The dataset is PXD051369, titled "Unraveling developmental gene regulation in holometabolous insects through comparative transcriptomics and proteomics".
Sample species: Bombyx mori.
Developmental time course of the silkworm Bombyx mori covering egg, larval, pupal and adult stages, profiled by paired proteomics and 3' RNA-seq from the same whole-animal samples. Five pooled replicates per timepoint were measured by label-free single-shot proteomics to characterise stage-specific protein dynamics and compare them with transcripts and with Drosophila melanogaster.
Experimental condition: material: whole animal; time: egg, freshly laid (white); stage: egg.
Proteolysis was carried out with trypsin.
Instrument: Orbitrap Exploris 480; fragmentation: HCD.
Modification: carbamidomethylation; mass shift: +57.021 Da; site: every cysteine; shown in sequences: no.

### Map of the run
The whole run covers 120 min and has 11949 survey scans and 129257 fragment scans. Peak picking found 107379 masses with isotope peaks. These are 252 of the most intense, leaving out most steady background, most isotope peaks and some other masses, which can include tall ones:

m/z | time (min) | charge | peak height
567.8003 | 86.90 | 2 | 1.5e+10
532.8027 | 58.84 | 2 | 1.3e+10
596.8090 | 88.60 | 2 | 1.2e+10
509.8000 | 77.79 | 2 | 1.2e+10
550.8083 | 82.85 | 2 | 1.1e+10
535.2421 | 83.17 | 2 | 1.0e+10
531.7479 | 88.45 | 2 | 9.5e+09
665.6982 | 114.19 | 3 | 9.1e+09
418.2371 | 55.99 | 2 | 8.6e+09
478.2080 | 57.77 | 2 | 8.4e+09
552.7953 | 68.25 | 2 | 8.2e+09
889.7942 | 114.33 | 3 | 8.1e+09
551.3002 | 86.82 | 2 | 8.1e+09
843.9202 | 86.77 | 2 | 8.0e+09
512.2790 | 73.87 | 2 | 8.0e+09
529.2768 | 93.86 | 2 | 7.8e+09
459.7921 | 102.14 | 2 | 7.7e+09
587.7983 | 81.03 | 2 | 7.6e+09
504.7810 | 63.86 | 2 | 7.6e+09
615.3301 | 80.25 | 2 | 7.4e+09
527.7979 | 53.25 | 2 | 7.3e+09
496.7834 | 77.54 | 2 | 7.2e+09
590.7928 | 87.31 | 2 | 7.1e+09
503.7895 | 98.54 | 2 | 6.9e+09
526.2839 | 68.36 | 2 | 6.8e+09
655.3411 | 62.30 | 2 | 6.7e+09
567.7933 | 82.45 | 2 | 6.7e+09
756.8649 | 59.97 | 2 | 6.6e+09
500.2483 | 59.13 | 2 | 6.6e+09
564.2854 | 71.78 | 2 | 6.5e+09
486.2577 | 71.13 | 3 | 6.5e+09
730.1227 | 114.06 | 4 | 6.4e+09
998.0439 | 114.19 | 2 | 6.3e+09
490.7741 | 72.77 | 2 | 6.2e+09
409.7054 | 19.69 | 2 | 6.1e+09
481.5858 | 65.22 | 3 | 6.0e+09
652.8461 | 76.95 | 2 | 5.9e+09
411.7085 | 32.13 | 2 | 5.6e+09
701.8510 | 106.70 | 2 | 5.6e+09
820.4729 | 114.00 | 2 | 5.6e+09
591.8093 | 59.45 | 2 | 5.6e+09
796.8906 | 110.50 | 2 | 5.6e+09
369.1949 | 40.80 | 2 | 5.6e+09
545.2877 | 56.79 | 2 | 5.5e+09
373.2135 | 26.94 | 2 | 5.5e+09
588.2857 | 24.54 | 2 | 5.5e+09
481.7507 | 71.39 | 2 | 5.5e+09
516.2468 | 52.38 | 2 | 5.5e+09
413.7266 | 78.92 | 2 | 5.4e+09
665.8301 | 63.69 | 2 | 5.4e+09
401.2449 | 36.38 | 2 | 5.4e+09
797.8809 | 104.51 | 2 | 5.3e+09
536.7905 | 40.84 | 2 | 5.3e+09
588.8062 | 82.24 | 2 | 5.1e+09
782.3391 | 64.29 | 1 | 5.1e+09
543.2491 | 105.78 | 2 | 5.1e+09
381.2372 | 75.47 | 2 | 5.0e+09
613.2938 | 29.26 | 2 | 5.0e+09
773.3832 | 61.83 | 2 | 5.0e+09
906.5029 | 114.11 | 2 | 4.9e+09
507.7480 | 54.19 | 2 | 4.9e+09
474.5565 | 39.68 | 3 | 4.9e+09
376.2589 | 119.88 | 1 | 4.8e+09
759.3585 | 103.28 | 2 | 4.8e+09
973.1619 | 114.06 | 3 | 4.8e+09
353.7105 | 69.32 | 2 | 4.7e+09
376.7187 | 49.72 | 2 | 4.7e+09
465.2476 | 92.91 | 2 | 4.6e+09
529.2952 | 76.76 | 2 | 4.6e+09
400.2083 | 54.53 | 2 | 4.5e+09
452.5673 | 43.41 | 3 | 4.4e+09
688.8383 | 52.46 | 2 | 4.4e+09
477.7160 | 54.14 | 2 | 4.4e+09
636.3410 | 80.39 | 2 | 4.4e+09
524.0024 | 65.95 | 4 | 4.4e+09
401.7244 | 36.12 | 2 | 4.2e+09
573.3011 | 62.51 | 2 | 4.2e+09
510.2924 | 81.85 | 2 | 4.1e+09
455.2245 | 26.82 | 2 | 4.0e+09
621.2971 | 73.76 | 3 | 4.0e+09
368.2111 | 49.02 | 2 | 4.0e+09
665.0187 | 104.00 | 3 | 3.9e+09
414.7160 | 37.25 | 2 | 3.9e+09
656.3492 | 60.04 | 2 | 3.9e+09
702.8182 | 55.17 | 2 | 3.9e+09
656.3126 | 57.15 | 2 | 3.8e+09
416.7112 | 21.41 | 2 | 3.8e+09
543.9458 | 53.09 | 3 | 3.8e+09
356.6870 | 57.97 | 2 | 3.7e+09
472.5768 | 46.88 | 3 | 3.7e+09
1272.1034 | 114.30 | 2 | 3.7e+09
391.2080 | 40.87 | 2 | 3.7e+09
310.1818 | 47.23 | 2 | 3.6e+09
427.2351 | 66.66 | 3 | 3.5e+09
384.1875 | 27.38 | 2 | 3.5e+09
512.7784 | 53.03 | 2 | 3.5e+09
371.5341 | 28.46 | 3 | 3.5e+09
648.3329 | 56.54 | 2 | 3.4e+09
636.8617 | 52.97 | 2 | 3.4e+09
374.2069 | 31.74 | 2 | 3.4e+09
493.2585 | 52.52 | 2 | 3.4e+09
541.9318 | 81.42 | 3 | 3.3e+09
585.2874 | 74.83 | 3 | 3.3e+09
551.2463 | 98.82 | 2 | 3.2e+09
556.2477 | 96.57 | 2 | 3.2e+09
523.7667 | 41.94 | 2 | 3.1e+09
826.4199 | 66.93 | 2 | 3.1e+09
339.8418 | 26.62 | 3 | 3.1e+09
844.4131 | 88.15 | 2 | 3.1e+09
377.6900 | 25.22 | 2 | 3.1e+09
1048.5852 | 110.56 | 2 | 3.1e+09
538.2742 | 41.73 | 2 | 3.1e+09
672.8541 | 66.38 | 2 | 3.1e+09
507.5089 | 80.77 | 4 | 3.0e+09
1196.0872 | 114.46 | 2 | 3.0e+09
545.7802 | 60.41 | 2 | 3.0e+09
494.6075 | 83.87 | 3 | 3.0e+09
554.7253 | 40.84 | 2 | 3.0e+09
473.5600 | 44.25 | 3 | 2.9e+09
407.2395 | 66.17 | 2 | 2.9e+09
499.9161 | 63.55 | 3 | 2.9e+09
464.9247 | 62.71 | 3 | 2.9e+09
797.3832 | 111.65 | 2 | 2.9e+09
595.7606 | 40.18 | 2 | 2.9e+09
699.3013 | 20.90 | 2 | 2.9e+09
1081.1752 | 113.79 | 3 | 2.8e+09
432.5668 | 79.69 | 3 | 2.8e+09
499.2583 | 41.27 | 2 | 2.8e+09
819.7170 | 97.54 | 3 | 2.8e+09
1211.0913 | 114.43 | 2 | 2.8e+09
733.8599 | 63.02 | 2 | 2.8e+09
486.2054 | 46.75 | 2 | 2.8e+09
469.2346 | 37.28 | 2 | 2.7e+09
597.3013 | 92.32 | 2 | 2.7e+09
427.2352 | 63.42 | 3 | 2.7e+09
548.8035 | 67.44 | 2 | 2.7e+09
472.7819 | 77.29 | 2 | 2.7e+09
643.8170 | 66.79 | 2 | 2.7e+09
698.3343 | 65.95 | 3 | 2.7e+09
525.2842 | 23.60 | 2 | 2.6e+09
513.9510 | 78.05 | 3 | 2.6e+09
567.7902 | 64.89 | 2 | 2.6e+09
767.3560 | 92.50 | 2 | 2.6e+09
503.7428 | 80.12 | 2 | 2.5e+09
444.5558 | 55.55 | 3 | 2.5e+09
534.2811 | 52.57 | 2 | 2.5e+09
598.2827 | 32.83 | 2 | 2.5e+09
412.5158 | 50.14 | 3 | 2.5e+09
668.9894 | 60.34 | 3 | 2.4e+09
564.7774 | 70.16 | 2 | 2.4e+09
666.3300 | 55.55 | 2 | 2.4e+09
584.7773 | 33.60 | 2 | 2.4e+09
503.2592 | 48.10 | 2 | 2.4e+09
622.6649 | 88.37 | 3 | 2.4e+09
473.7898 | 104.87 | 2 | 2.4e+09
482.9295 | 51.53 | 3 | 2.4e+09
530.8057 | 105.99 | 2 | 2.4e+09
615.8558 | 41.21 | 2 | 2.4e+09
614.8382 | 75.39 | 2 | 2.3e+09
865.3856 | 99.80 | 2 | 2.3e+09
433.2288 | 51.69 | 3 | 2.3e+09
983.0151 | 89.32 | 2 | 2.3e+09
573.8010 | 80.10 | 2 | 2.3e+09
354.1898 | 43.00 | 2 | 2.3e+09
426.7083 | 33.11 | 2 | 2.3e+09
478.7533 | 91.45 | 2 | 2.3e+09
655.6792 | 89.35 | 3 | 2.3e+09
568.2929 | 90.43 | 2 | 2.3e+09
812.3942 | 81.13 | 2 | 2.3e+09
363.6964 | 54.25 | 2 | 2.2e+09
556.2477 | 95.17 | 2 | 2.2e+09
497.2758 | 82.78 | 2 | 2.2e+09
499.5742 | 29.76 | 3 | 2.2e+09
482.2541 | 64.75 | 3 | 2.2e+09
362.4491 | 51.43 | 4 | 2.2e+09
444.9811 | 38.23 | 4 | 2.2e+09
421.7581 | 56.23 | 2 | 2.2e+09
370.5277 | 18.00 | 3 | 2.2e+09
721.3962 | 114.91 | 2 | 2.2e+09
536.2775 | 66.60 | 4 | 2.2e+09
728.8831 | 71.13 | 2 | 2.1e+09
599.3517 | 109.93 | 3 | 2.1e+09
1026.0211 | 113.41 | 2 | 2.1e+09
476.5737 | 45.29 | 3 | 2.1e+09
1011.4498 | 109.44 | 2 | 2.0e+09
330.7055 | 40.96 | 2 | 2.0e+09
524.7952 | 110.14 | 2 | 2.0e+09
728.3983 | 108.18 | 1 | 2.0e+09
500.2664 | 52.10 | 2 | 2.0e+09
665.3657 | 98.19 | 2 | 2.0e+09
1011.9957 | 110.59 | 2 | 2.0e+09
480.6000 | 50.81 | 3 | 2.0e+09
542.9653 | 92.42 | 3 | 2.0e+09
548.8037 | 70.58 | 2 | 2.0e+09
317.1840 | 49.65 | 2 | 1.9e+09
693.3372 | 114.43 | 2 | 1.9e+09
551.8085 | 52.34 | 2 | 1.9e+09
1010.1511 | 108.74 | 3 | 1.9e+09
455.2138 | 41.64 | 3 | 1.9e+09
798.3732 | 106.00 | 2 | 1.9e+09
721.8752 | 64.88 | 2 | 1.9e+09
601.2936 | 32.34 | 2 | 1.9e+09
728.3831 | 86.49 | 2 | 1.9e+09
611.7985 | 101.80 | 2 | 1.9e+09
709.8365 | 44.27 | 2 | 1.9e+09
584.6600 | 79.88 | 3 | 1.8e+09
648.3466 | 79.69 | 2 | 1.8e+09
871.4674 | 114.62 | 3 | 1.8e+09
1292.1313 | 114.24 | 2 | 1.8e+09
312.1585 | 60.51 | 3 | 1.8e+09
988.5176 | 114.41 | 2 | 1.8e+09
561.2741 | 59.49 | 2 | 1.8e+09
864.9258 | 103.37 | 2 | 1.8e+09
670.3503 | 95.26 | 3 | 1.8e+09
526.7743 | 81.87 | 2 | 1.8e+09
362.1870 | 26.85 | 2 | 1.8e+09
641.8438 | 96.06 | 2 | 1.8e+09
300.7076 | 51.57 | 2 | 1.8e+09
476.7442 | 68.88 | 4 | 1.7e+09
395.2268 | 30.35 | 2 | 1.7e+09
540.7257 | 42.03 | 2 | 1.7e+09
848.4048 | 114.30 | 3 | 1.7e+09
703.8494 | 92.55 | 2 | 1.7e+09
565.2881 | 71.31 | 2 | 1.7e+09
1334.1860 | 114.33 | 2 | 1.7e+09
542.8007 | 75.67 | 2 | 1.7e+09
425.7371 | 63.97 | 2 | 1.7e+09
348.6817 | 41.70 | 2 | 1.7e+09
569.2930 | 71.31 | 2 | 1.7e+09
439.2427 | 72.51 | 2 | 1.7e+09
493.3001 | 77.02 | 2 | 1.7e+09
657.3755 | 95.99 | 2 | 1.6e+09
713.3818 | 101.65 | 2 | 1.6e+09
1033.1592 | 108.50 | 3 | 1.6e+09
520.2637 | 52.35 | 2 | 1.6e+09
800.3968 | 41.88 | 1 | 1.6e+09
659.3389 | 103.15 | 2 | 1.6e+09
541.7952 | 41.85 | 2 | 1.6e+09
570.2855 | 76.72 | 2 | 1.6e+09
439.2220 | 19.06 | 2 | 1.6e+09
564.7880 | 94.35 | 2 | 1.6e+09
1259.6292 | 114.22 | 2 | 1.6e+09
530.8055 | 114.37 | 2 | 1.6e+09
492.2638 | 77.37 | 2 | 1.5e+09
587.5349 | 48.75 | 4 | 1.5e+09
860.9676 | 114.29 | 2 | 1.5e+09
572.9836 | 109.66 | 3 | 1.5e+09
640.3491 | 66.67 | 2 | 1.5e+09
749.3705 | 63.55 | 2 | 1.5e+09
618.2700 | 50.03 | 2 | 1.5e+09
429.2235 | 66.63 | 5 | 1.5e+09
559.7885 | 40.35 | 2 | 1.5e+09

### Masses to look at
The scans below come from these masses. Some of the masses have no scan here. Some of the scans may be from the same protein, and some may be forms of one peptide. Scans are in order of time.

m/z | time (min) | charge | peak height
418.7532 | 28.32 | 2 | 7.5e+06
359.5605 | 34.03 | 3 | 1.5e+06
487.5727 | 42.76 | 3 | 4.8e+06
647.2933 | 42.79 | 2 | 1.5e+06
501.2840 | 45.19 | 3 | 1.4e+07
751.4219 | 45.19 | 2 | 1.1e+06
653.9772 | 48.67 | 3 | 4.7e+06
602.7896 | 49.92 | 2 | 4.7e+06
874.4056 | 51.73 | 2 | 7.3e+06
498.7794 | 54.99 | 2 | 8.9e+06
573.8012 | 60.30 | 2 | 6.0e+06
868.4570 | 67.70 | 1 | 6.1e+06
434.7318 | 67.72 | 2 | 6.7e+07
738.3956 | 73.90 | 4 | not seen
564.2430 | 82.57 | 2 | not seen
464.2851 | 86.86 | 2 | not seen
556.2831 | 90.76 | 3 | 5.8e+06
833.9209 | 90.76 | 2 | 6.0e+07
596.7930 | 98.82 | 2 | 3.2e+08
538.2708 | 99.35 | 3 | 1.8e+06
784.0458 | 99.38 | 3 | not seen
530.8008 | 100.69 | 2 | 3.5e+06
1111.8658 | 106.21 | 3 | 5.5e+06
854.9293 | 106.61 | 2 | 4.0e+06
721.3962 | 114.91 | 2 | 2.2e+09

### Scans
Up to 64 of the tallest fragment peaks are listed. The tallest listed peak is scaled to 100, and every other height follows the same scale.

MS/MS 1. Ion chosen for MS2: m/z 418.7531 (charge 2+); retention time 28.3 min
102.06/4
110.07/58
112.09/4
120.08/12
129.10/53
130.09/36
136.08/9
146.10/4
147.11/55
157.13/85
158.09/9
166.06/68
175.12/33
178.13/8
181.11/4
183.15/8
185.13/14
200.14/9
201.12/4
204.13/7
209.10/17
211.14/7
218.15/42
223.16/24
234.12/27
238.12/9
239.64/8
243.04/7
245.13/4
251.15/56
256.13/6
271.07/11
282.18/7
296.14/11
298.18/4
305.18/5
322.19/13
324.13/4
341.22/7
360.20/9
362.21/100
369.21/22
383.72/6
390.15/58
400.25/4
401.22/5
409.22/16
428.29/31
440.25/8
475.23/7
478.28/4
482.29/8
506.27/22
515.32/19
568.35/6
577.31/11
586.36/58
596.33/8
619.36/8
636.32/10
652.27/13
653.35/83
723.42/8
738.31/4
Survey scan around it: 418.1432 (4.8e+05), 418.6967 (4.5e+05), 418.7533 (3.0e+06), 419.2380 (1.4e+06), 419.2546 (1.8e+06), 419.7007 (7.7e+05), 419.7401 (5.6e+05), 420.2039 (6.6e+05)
Proposed peptide: IHASPIAK [0.99]
Source protein: 26S proteasome regulatory ATPase subunit 10B (733024, Q1HPL0)
Peak assignments:
- 147.11: y1
- 218.15: y2
- 428.29: y4
- 515.32: y5
- 586.36: y6
- 723.42: y7
- 362.21: y7^2
- 251.15: b2
- 322.19: b3
- 409.22: b4
- 506.27: b5
- 619.36: b6
- 129.10: y1-H2O
- 130.09: y1-NH3
- 200.14: y2-H2O
- 201.12: y2-NH3
- 568.35: y6-H2O
- 223.16: a2
- 478.28: a5
- 157.13: internal IA-CO
- 181.11: internal HA-CO
- 183.15: internal PI-CO
- 185.13: internal IA
- 209.10: internal HA
- 211.14: internal PI
- 238.12: internal ASP-H2O
- 256.13: internal ASP
- 282.18: internal PIA
- 296.14: internal HAS
- 298.18: internal SPI
- 110.07: imm H

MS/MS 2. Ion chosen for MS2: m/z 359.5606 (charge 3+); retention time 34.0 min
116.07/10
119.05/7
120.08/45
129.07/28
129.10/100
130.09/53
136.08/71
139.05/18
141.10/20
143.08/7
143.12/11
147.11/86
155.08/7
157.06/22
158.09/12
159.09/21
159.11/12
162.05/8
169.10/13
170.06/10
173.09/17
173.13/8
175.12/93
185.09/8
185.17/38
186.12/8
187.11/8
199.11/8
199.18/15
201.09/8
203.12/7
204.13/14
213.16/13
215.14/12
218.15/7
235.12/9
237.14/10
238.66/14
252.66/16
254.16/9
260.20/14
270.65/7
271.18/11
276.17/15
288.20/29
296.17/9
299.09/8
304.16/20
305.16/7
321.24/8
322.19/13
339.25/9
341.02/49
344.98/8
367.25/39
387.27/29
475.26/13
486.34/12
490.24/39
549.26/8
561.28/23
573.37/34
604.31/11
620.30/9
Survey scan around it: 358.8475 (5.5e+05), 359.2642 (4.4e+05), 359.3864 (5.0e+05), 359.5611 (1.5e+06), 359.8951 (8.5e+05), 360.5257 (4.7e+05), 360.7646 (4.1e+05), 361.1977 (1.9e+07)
Proposed peptide: RPIHSVVLR [0.99]
Source protein: Mitochondrial chaperone BCS1 (101736280, A0A8R2ARU0)
Peak assignments:
- 175.12: y1
- 288.20: y2
- 387.27: y3
- 486.34: y4
- 573.37: y5
- 254.16: b2
- 367.25: b3
- 252.66: b4^2
- 296.17: b5^2
- 158.09: y1-NH3
- 271.18: y2-NH3
- 237.14: b2-NH3
- 339.25: a3

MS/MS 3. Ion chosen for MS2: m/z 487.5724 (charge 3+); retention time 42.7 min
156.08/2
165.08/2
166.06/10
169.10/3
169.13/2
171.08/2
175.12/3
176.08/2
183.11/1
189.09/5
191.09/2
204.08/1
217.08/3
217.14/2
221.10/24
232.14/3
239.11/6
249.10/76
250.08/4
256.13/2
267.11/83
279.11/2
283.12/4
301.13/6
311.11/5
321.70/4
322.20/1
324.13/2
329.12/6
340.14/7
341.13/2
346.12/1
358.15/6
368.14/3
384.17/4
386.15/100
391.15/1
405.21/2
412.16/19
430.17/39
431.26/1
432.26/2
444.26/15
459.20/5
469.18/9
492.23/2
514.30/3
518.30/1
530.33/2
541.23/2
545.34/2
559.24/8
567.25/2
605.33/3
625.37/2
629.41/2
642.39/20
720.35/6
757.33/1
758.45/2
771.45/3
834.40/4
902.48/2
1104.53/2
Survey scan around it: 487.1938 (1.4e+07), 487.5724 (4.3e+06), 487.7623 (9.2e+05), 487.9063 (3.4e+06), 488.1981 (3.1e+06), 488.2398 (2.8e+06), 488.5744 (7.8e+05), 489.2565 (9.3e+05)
Proposed peptide: PASTSDMEPLREK [0.90]
Source protein: 26S proteasome regulatory ATPase subunit 10B (733024, Q1HPL0)
Peak assignments:
- 432.26: y3
- 545.34: y4
- 642.39: y5
- 321.70: y5^2
- 771.45: y6
- 902.48: y7
- 1104.53: y9
- 169.10: b2
- 256.13: b3
- 559.24: b6
- 625.37: y5-NH3
- 541.23: b6-H2O

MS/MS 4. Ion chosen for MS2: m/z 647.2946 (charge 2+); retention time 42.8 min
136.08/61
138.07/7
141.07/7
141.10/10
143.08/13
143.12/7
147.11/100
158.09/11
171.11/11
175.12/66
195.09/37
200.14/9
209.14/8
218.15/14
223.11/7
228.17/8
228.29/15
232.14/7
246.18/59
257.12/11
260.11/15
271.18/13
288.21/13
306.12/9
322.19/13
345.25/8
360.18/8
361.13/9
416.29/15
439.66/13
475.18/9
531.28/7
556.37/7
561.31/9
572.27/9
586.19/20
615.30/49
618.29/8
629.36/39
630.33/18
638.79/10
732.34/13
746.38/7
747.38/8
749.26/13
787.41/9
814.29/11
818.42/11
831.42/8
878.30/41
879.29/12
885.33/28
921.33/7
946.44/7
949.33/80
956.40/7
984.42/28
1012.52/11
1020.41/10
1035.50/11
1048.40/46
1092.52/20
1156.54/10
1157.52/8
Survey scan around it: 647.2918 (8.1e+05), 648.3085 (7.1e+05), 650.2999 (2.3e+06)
Proposed peptide: HGEM[+15.9949]DYEAVVK [0.99]
Source protein: 26S proteasome regulatory ATPase subunit 10B (733024, Q1HPL0)
Peak assignments:
- 147.11: y1
- 246.18: y2
- 345.25: y3
- 416.29: y4
- 1156.54: y10
- 195.09: b2
- 586.19: b5
- 749.26: b6
- 878.30: b7
- 439.66: b7^2
- 949.33: b8
- 475.18: b8^2
- 1048.40: b9
- 228.17: y2-H2O
- 1035.50: y9-CH4SO
- 1092.52: y10-CH4SO
- 306.12: b3-H2O
- 1020.41: a9
- 615.30: precursor-CH4SO^2
- 638.79: precursor-NH3^2
- 143.12: internal AV-CO
- 171.11: internal AV
- 136.08: imm Y

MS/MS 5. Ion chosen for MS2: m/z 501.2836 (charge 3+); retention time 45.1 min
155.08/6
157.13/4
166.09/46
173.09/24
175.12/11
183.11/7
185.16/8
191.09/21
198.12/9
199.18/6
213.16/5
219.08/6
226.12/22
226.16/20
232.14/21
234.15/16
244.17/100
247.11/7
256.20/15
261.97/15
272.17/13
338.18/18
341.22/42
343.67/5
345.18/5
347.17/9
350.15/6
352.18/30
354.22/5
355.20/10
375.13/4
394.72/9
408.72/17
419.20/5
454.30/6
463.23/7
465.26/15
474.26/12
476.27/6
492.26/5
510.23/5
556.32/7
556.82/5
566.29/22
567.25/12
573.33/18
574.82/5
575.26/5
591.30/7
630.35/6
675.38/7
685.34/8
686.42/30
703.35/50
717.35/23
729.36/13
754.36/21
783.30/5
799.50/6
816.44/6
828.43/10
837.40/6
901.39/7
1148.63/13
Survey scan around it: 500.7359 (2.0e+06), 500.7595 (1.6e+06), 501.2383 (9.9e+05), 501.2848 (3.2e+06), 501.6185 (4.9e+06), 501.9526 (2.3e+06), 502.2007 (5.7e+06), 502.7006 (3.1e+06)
Proposed peptide: KPQPDHILVTEPK [0.98]
Source protein: 40S ribosomal protein S3 (RpS3, Q5UAP2)
Peak assignments:
- 244.17: y2
- 474.26: y4
- 573.33: y5
- 1148.63: y10
- 574.82: y10^2
- 226.16: b2
- 354.22: b3
- 566.29: b5
- 703.35: b6
- 352.18: b6^2
- 816.44: b7
- 408.72: b7^2
- 465.26: b8^2
- 355.20: y3-H2O
- 685.34: b6-H2O
- 343.67: b6-NH3^2
- 556.32: b10-H2O^2
- 350.15: internal PDH
- 463.23: internal PDHI
- 575.26: internal PQPDH

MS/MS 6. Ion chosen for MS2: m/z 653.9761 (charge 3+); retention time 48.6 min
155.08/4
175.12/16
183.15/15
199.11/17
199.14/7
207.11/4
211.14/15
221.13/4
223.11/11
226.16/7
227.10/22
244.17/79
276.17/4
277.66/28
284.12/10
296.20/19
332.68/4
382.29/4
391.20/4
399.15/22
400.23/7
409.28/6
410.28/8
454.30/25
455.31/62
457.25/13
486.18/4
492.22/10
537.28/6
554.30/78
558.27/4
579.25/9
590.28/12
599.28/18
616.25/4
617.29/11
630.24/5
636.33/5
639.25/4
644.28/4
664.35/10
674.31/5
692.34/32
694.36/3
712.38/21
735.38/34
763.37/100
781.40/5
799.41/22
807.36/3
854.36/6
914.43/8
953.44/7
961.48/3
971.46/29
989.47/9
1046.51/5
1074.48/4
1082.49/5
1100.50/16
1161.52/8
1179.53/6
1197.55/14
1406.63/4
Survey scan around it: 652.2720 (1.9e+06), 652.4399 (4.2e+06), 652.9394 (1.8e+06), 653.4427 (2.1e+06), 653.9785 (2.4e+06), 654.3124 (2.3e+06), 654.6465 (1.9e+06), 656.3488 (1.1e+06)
Proposed peptide: GRYDSLAPEGDSGTPGPQR [0.99]
Source protein: RNA-binding protein 8A (Y14, Q1HQB4)
Peak assignments:
- 175.12: y1
- 400.23: y3
- 457.25: y4
- 554.30: y5
- 277.66: y5^2
- 712.38: y7
- 799.41: y8
- 914.43: y9
- 971.46: y10
- 1100.50: y11
- 1197.55: y12
- 599.28: y12^2
- 492.22: b4
- 579.25: b5
- 692.34: b6
- 763.37: b7
- 989.47: b9
- 1161.52: b11
- 1406.63: b14
- 537.28: y5-NH3
- 694.36: y7-H2O
- 781.40: y8-H2O
- 391.20: y8-H2O^2
- 953.44: y10-H2O
- 1082.49: y11-H2O
- 590.28: y12-H2O^2
- 664.35: a6
- 735.38: a7
- 961.48: a9
- 155.08: internal PG
- 199.11: internal TP
- 227.10: internal PE
- 284.12: internal PEG
- 399.15: internal PEGD
- 486.18: internal PEGDS

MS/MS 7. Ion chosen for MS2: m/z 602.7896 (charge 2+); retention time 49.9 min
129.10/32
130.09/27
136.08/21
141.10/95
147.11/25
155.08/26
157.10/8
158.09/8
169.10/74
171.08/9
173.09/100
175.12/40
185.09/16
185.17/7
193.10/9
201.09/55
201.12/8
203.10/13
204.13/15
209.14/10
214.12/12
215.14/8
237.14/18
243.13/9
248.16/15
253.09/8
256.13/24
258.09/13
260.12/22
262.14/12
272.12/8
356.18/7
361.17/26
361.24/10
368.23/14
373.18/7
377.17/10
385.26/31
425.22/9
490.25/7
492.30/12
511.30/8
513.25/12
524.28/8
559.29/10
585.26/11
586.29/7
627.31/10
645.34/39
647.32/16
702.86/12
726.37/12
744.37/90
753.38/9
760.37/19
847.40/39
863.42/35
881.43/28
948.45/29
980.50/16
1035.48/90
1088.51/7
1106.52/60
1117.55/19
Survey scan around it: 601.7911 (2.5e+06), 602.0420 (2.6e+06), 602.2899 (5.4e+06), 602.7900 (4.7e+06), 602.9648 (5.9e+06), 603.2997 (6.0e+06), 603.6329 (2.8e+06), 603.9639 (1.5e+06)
Proposed peptide: PASTSDMEPLR isolated at M+1 [0.99]
Source protein: 26S proteasome regulatory ATPase subunit 10B (733024, Q1HPL0)
Peak assignments:
- 175.12: y1
- 385.26: y3
- 645.34: y5
- 760.37: y6
- 847.40: y7
- 948.45: y8
- 1035.48: y9
- 1106.52: y10
- 169.10: b2
- 256.13: b3
- 158.09: y1-NH3
- 368.23: y3-NH3
- 1088.51: y10-H2O
- 141.10: a2
- 260.12: internal AST

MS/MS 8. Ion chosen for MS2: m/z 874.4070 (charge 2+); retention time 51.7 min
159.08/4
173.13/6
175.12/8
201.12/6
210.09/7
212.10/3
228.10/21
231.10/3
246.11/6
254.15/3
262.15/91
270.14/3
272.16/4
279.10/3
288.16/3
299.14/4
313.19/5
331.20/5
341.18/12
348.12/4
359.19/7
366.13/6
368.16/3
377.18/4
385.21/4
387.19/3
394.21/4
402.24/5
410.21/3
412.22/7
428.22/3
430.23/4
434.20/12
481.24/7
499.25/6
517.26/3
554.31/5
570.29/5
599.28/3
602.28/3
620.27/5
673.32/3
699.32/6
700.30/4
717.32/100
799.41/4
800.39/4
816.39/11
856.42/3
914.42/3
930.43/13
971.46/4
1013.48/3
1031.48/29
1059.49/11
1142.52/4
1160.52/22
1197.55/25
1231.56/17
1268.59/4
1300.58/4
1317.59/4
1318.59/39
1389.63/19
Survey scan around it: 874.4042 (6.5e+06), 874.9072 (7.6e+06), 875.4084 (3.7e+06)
Proposed peptide: YDSLAPEGDSGTPGPQR isolated at M+1 [0.90]
Source protein: RNA-binding protein 8A (Y14, Q1HQB4)
Peak assignments:
- 175.12: y1
- 554.31: y5
- 799.41: y8
- 971.46: y10
- 1197.55: y12
- 599.28: y12^2
- 1268.59: y13
- 279.10: b2
- 366.13: b3
- 348.12: b3-H2O

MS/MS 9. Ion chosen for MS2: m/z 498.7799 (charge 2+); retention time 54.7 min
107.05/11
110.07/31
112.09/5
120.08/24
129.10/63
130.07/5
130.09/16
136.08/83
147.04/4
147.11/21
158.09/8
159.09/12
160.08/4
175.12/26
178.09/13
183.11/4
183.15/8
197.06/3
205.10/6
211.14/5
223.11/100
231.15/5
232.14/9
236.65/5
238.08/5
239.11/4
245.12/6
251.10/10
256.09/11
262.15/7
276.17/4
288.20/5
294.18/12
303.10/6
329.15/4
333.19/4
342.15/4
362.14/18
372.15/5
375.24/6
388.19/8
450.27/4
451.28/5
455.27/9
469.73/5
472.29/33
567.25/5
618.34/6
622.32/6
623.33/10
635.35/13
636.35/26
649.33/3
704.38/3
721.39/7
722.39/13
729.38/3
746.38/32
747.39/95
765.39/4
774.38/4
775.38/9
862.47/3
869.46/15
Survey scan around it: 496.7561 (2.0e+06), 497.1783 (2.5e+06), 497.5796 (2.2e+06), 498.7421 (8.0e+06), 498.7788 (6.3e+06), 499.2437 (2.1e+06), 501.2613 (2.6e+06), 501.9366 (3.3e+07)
Proposed peptide: KFVGDGVFK [0.90]
Source protein: 40S ribosomal protein S3 (RpS3, Q5UAP2)
Peak assignments:
- 147.11: y1
- 294.18: y2
- 450.27: y4
- 622.32: y6
- 721.39: y7
- 276.17: b2
- 375.24: b3
- 129.10: y1-H2O
- 130.09: y1-NH3
- 120.08: imm F

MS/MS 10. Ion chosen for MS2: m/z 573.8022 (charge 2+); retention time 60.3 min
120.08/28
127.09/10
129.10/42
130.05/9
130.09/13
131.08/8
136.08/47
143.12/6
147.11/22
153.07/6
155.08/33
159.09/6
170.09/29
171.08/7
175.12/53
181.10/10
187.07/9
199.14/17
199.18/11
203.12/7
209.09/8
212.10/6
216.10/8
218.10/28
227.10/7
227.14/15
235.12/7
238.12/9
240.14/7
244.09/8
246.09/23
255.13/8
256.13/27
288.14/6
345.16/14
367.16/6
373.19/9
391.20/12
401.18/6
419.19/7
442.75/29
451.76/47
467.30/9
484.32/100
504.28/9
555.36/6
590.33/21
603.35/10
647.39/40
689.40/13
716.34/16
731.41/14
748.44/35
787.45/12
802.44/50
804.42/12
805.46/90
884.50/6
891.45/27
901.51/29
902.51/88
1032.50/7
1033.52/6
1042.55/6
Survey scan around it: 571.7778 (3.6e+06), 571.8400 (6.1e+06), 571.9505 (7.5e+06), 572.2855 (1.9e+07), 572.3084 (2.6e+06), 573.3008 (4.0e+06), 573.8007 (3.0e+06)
Proposed peptide: NMVAQVVTER [0.95]
Source protein: Serine/threonine-protein kinase greatwall (A0A8R2QV87)
Peak assignments:
- 175.12: y1
- 504.28: y4
- 603.35: y5
- 731.41: y6
- 802.44: y7
- 901.51: y8
- 246.09: b2
- 345.16: b3
- 218.10: a2
Looks chimeric with: GGEPGTYPLVR/2 at m/z 573.30, with b3 244.09, y4 484.32, y5 647.39, y6 748.44, y7 805.46, y8 902.51

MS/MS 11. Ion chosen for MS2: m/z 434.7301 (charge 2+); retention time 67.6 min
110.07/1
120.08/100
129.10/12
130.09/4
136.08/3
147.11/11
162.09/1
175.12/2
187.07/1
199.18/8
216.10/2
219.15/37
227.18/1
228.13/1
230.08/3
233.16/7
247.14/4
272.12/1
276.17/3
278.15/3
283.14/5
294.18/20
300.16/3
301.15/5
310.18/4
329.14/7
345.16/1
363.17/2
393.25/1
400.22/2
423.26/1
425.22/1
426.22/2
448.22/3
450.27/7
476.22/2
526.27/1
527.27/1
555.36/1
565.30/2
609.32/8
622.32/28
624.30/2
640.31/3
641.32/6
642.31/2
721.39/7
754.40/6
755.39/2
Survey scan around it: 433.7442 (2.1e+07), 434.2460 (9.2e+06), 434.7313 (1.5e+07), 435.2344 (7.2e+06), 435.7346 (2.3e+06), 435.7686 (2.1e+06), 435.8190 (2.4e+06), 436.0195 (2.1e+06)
Relative to scan 9, this peptide measures about 128.10 Da lighter. The peaks in common include scan 9's y1, y2, y4, y6 and y7. Moved by the same mass: that scan's b3 to 247.14 (b2 here).
Proposed peptide: FVGDGVFK [0.99]
Source protein: 40S ribosomal protein S3 (RpS3, Q5UAP2)
Peak assignments:
- 147.11: y1
- 294.18: y2
- 393.25: y3
- 450.27: y4
- 565.30: y5
- 622.32: y6
- 721.39: y7
- 247.14: b2
- 476.22: b5
- 129.10: y1-H2O
- 130.09: y1-NH3
- 219.15: a2
- 276.17: a3
- 448.22: a5
- 230.08: internal GDG
- 272.12: internal VGD
- 329.14: internal VGDG
- 120.08: imm F

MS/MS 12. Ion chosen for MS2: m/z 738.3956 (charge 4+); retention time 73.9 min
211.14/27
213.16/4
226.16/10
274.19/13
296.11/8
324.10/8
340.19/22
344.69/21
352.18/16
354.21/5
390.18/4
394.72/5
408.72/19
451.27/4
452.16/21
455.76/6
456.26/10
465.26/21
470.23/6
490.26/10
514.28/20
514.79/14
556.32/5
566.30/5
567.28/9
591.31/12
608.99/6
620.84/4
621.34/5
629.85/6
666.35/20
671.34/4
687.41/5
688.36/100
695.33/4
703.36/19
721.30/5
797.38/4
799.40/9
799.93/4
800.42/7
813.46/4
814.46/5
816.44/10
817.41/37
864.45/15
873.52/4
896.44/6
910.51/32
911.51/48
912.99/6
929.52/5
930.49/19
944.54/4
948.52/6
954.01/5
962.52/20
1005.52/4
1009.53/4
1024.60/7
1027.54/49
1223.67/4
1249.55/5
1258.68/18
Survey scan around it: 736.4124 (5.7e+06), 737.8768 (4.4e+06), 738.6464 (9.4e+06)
Relative to scan 5, this peptide measures about 1448.72 Da heavier. Recurring here: that scan's b2, b3, b5, b6, b6^2, b7, b7^2 and b8^2.
Proposed peptide: KPQPDHILVTEPKDEPVPLEPTSEVR [0.99]
Source protein: 40S ribosomal protein S3 (RpS3, Q5UAP2)
Peak assignments:
- 274.19: y2
- 490.26: y4
- 591.31: y5
- 688.36: y6
- 344.69: y6^2
- 817.41: y7
- 930.49: y8
- 1027.54: y9
- 514.28: y9^2
- 1223.67: y11
- 226.16: b2
- 354.21: b3
- 451.27: b4
- 566.30: b5
- 703.36: b6
- 352.18: b6^2
- 816.44: b7
- 408.72: b7^2
- 929.52: b8
- 465.26: b8^2
- 1258.68: b11
- 629.85: b11^2
- 799.93: b14^2
- 864.45: b15^2
- 912.99: b16^2
- 608.99: b16^3
- 962.52: b17^2
- 671.34: y6-NH3
- 1009.53: y9-H2O
- 911.51: b8-H2O
- 456.26: b8-H2O^2
- 556.32: b10-H2O^2
- 620.84: b11-H2O^2
- 954.01: b17-NH3^2
- 211.14: internal PL
- 213.16: internal LV
- 340.19: internal PLE
- 470.23: internal EPKD
- 567.28: internal PKDEP
- 666.35: internal PKDEPV
- 621.34: b11-H2O^2 isotope

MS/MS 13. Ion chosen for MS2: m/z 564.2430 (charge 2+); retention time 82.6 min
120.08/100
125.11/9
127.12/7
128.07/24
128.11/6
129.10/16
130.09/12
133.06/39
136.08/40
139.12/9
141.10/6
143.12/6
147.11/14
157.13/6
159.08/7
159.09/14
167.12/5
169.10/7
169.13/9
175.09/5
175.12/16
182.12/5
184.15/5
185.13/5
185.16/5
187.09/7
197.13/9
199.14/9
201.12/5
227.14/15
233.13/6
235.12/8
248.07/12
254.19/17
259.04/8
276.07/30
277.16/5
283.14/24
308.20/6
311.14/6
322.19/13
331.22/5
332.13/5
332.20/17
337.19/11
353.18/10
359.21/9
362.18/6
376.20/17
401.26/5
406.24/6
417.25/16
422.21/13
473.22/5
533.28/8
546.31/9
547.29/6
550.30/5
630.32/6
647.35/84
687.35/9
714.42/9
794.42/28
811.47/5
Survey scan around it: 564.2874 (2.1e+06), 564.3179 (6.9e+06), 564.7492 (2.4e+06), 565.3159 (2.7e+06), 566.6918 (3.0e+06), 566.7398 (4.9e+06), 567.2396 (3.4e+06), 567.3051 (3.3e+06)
Proposed peptide: unidentified

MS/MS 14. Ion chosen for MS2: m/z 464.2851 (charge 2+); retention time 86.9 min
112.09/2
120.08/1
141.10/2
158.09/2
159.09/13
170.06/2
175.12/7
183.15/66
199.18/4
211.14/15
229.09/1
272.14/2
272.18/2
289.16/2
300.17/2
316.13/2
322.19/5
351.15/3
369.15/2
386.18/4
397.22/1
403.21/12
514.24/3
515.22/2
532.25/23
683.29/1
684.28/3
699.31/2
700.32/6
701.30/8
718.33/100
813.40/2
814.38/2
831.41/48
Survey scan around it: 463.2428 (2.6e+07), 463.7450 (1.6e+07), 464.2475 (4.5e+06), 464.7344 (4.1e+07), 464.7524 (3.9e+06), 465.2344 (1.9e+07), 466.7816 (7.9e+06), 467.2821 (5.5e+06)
Proposed peptide: no peptide assigned

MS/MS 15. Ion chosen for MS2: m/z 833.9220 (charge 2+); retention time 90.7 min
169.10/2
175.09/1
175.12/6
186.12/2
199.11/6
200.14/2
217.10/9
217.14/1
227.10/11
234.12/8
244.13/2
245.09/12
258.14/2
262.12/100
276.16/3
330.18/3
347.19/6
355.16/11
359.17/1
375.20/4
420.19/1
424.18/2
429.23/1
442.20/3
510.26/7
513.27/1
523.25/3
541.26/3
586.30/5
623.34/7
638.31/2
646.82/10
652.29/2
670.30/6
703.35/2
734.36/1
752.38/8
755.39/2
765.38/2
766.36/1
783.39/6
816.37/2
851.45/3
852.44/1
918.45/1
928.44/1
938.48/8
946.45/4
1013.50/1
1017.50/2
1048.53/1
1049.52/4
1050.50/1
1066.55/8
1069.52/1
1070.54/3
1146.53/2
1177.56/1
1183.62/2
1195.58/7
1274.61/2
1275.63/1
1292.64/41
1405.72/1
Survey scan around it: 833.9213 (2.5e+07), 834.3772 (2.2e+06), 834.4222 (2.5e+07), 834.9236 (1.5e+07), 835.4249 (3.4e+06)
Proposed peptide: FNIPEQSVELYAEK [0.99]
Source protein: 40S ribosomal protein S3 (RpS3, Q5UAP2)
Peak assignments:
- 276.16: y2
- 347.19: y3
- 510.26: y4
- 623.34: y5
- 752.38: y6
- 851.45: y7
- 938.48: y8
- 1066.55: y9
- 1195.58: y10
- 1292.64: y11
- 646.82: y11^2
- 1405.72: y12
- 262.12: b2
- 375.20: b3
- 258.14: y2-H2O
- 1048.53: y9-H2O
- 1049.52: y9-NH3
- 1177.56: y10-H2O
- 638.31: y11-NH3^2
- 245.09: b2-NH3
- 234.12: a2
- 199.11: internal PE-CO
- 227.10: internal PE
- 355.16: internal PEQ
- 429.23: internal SVEL
- 442.20: internal PEQS
- 541.26: internal PEQSV
- 670.30: internal PEQSVE

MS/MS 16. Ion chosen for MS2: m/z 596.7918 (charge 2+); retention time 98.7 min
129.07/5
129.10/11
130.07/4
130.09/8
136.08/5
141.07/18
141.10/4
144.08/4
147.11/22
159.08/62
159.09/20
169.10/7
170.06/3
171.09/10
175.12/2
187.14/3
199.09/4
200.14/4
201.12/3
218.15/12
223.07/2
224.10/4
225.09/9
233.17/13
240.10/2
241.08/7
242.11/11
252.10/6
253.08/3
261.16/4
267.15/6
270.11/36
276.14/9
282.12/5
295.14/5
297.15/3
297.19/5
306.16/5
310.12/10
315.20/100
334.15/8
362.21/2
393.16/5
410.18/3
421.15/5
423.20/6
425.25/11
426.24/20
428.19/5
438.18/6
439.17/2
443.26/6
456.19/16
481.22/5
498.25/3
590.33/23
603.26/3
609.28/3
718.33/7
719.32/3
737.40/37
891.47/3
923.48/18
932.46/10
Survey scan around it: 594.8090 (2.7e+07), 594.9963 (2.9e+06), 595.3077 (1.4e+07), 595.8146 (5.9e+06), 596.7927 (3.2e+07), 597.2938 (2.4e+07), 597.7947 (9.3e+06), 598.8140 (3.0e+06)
Proposed peptide: no confident match

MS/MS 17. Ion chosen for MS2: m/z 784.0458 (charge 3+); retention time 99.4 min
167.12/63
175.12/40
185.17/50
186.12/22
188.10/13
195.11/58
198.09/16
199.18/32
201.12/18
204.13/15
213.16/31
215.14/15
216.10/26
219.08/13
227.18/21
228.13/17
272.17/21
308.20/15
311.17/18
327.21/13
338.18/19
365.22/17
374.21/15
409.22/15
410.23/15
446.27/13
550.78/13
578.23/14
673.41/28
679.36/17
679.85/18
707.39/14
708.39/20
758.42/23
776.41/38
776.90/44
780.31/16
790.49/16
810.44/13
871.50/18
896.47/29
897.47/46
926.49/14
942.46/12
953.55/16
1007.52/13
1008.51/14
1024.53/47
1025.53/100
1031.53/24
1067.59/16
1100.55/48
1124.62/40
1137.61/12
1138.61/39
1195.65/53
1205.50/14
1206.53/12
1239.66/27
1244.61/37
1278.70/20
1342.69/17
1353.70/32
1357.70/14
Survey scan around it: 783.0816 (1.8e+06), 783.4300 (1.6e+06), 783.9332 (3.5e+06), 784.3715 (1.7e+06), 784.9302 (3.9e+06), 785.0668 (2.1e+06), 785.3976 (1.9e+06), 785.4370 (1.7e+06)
Proposed peptide: not identified

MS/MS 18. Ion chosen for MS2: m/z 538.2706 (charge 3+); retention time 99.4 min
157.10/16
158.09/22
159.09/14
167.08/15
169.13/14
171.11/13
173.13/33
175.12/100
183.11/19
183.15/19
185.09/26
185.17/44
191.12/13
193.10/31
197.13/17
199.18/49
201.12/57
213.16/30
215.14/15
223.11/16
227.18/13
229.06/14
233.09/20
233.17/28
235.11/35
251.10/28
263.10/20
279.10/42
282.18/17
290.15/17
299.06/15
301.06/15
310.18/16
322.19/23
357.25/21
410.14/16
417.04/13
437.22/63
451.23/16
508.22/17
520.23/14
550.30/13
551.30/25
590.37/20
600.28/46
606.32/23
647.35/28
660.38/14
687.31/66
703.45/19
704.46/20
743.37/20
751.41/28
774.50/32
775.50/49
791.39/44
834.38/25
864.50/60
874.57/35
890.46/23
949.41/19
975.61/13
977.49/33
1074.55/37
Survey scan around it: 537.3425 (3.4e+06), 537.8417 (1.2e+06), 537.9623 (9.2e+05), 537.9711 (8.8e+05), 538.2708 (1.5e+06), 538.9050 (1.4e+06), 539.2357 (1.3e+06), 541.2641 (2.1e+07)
Proposed peptide: YDFIPSVGQHFFR [0.99]
Source protein: Mitochondrial chaperone BCS1 (101736280, A0A8R2ARU0)
Peak assignments:
- 175.12: y1
- 322.19: y2
- 606.32: y4
- 791.39: y6
- 890.46: y7
- 977.49: y8
- 1074.55: y9
- 279.10: b2
- 158.09: y1-NH3
- 251.10: a2

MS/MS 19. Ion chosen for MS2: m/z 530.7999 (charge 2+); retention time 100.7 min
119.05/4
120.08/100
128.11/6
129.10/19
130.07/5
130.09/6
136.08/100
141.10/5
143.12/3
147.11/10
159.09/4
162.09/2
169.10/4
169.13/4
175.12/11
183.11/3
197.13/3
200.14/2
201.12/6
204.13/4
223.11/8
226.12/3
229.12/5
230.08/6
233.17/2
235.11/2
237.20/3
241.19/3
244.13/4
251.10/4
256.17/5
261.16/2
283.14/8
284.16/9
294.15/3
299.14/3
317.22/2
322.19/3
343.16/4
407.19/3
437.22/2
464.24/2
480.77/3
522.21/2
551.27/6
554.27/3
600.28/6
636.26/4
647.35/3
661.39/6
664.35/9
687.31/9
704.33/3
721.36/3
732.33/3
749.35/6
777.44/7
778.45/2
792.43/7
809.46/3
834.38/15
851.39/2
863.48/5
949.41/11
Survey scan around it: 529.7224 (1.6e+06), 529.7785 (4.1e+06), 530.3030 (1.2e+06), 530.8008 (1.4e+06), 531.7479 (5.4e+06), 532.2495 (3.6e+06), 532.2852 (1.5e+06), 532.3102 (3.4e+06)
Proposed peptide: [+42.0106]-AGLLLSSTEK [0.90]
Source protein: Ribosomal RNA-processing protein 42 (733040, Q1HPI0)
Peak assignments:
- 147.11: y1
- 464.24: y4
- 551.27: y5
- 664.35: y6
- 777.44: y7
- 284.16: b3
- 129.10: y1-H2O
- 130.09: y1-NH3
- 256.17: a3
Looks chimeric with: IDFSYFDR/2 at m/z 531.75, with y1 175.12, b2 229.12, y3 437.22, y4 600.28, y5 687.31, y6 834.38, y7 949.41

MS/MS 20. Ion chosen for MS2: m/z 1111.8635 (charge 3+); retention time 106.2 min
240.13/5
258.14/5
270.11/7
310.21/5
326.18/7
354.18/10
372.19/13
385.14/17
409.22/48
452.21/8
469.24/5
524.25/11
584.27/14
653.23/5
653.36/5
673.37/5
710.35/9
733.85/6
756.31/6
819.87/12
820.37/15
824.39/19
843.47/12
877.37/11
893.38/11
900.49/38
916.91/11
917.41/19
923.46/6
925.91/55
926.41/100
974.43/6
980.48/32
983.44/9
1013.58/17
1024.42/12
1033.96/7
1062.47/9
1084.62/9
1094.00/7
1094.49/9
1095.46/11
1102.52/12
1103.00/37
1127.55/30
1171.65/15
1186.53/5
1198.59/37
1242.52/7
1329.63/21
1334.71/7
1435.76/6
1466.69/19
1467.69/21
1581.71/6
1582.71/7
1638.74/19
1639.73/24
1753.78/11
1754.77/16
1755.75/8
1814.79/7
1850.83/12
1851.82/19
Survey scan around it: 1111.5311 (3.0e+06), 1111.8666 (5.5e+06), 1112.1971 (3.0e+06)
Proposed peptide: EVDPLVYNMSHEDPGDVTYSAIGGLQEQIR isolated at M+1 [0.85] / EVDPLVYN[+0.9840]MSHEDPGDVTYSAIGGLQEQIR [0.05]
Source protein: 26S proteasome regulatory ATPase subunit 10B (733024, Q1HPL0)
Peak assignments for the leading candidate:
- 673.37: y5
- 843.47: y7
- 900.49: y8
- 1013.58: y9
- 1084.62: y10
- 1171.65: y11
- 1334.71: y12
- 1435.76: y13
- 653.36: b6
- 1127.55: y21-H2O^2

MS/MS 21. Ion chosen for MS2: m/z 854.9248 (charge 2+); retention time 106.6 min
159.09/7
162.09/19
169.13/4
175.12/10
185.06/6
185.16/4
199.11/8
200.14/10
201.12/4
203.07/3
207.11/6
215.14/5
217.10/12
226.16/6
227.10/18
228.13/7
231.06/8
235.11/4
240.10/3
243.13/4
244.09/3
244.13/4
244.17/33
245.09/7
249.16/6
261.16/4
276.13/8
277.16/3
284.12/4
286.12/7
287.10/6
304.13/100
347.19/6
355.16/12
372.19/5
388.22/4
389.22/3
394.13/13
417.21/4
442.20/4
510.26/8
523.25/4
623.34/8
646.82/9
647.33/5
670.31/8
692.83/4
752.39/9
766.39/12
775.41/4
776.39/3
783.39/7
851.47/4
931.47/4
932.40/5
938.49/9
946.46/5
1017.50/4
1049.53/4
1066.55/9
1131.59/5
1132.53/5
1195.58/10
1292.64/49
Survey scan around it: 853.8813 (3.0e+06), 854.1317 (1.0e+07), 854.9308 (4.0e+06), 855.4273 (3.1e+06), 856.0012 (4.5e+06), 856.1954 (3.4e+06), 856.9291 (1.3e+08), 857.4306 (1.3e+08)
Against scan 15, this peptide measures about 42.01 Da heavier. Shared peaks include scan 15's y4, y5, y6, y8, y9, y10, y11 and y11^2. Moved by the same mass: that scan's b2 to 304.13, b3 to 417.21.
Proposed peptide: [+42.0106]-FNIPEQSVELYAEK [0.80]
Source protein: 40S ribosomal protein S3 (RpS3, Q5UAP2), if the peptide is right
Peak assignments:
- 347.19: y3
- 510.26: y4
- 623.34: y5
- 752.39: y6
- 938.49: y8
- 1066.55: y9
- 1195.58: y10
- 1292.64: y11
- 646.82: y11^2
- 304.13: b2
- 417.21: b3
- 286.12: b2-H2O
- 287.10: b2-NH3
- 162.09: a1
- 389.22: a3
- 199.11: internal PE-CO
- 200.14: internal NI-CO
- 207.11: internal YA-CO
- 215.14: internal EL-CO
- 227.10: internal PE
- 228.13: internal NI
- 235.11: internal YA
- 243.13: internal EL
- 249.16: internal LY-CO
- 277.16: internal LY
- 355.16: internal PEQ
- 442.20: internal PEQS
- 670.31: internal PEQSVE

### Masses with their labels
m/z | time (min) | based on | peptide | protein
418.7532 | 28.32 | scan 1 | IHASPIAK | 26S proteasome regulatory ATPase subunit 10B (Q1HPL0)
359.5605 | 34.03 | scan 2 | RPIHSVVLR | Mitochondrial chaperone BCS1 (A0A8R2ARU0)
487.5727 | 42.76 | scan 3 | PASTSDMEPLREK | 26S proteasome regulatory ATPase subunit 10B (Q1HPL0)
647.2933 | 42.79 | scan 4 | HGEM[+15.9949]DYEAVVK | 26S proteasome regulatory ATPase subunit 10B (Q1HPL0)
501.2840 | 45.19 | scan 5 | KPQPDHILVTEPK | RpS3
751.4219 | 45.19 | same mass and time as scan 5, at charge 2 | KPQPDHILVTEPK | RpS3
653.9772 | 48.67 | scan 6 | GRYDSLAPEGDSGTPGPQR | Y14
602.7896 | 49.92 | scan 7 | PASTSDMEPLR isolated at M+1 | 26S proteasome regulatory ATPase subunit 10B (Q1HPL0)
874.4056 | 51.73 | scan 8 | YDSLAPEGDSGTPGPQR isolated at M+1 | Y14
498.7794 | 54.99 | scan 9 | KFVGDGVFK | RpS3
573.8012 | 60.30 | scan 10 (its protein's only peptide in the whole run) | NMVAQVVTER | Serine/threonine-protein kinase greatwall (A0A8R2QV87) (rests on one peptide)
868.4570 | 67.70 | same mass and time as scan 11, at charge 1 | FVGDGVFK | RpS3
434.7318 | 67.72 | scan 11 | FVGDGVFK | RpS3
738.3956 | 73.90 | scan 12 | KPQPDHILVTEPKDEPVPLEPTSEVR | RpS3
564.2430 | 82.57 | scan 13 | unassigned | -
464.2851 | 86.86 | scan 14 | unassigned | -
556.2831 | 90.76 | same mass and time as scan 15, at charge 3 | FNIPEQSVELYAEK | RpS3
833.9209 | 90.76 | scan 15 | FNIPEQSVELYAEK | RpS3
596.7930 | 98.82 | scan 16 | unassigned | -
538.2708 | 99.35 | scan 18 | YDFIPSVGQHFFR | Mitochondrial chaperone BCS1 (A0A8R2ARU0)
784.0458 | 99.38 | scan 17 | unassigned | -
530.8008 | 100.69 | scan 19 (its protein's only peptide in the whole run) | [+42.0106]-AGLLLSSTEK | Ribosomal RNA-processing protein 42 (Q1HPI0) (rests on one peptide)
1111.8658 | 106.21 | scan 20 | EVDPLVYNMSHEDPGDVTYSAIGGLQEQIR isolated at M+1 | 26S proteasome regulatory ATPase subunit 10B (Q1HPL0)
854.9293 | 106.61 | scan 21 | [+42.0106]-FNIPEQSVELYAEK (uncertain) | RpS3, if the peptide is right
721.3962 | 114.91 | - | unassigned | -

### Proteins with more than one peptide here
- Scans 1, 3, 4, 7 and 20: 5 peptides of 26S proteasome regulatory ATPase subunit 10B (733024, Q1HPL0). These scans cover residues 2-14, 121-150 and 322-340 of its 396 residues.
- Scans 2 and 18: 2 peptides of Mitochondrial chaperone BCS1 (101736280, A0A8R2ARU0). These scans cover residues 96-108 and 187-195 of its 424 residues.
- Scans 5, 9, 11, 12 and 15: 5 peptides of 40S ribosomal protein S3 (RpS3, Q5UAP2). These scans cover residues 11-19, 78-91 and 203-228 of its 243 residues. Scan 21 may belong here too.
- Scans 6 and 8: 2 peptides of RNA-binding protein 8A (Y14, Q1HQB4). These scans cover residues 54-72 of its 166 residues.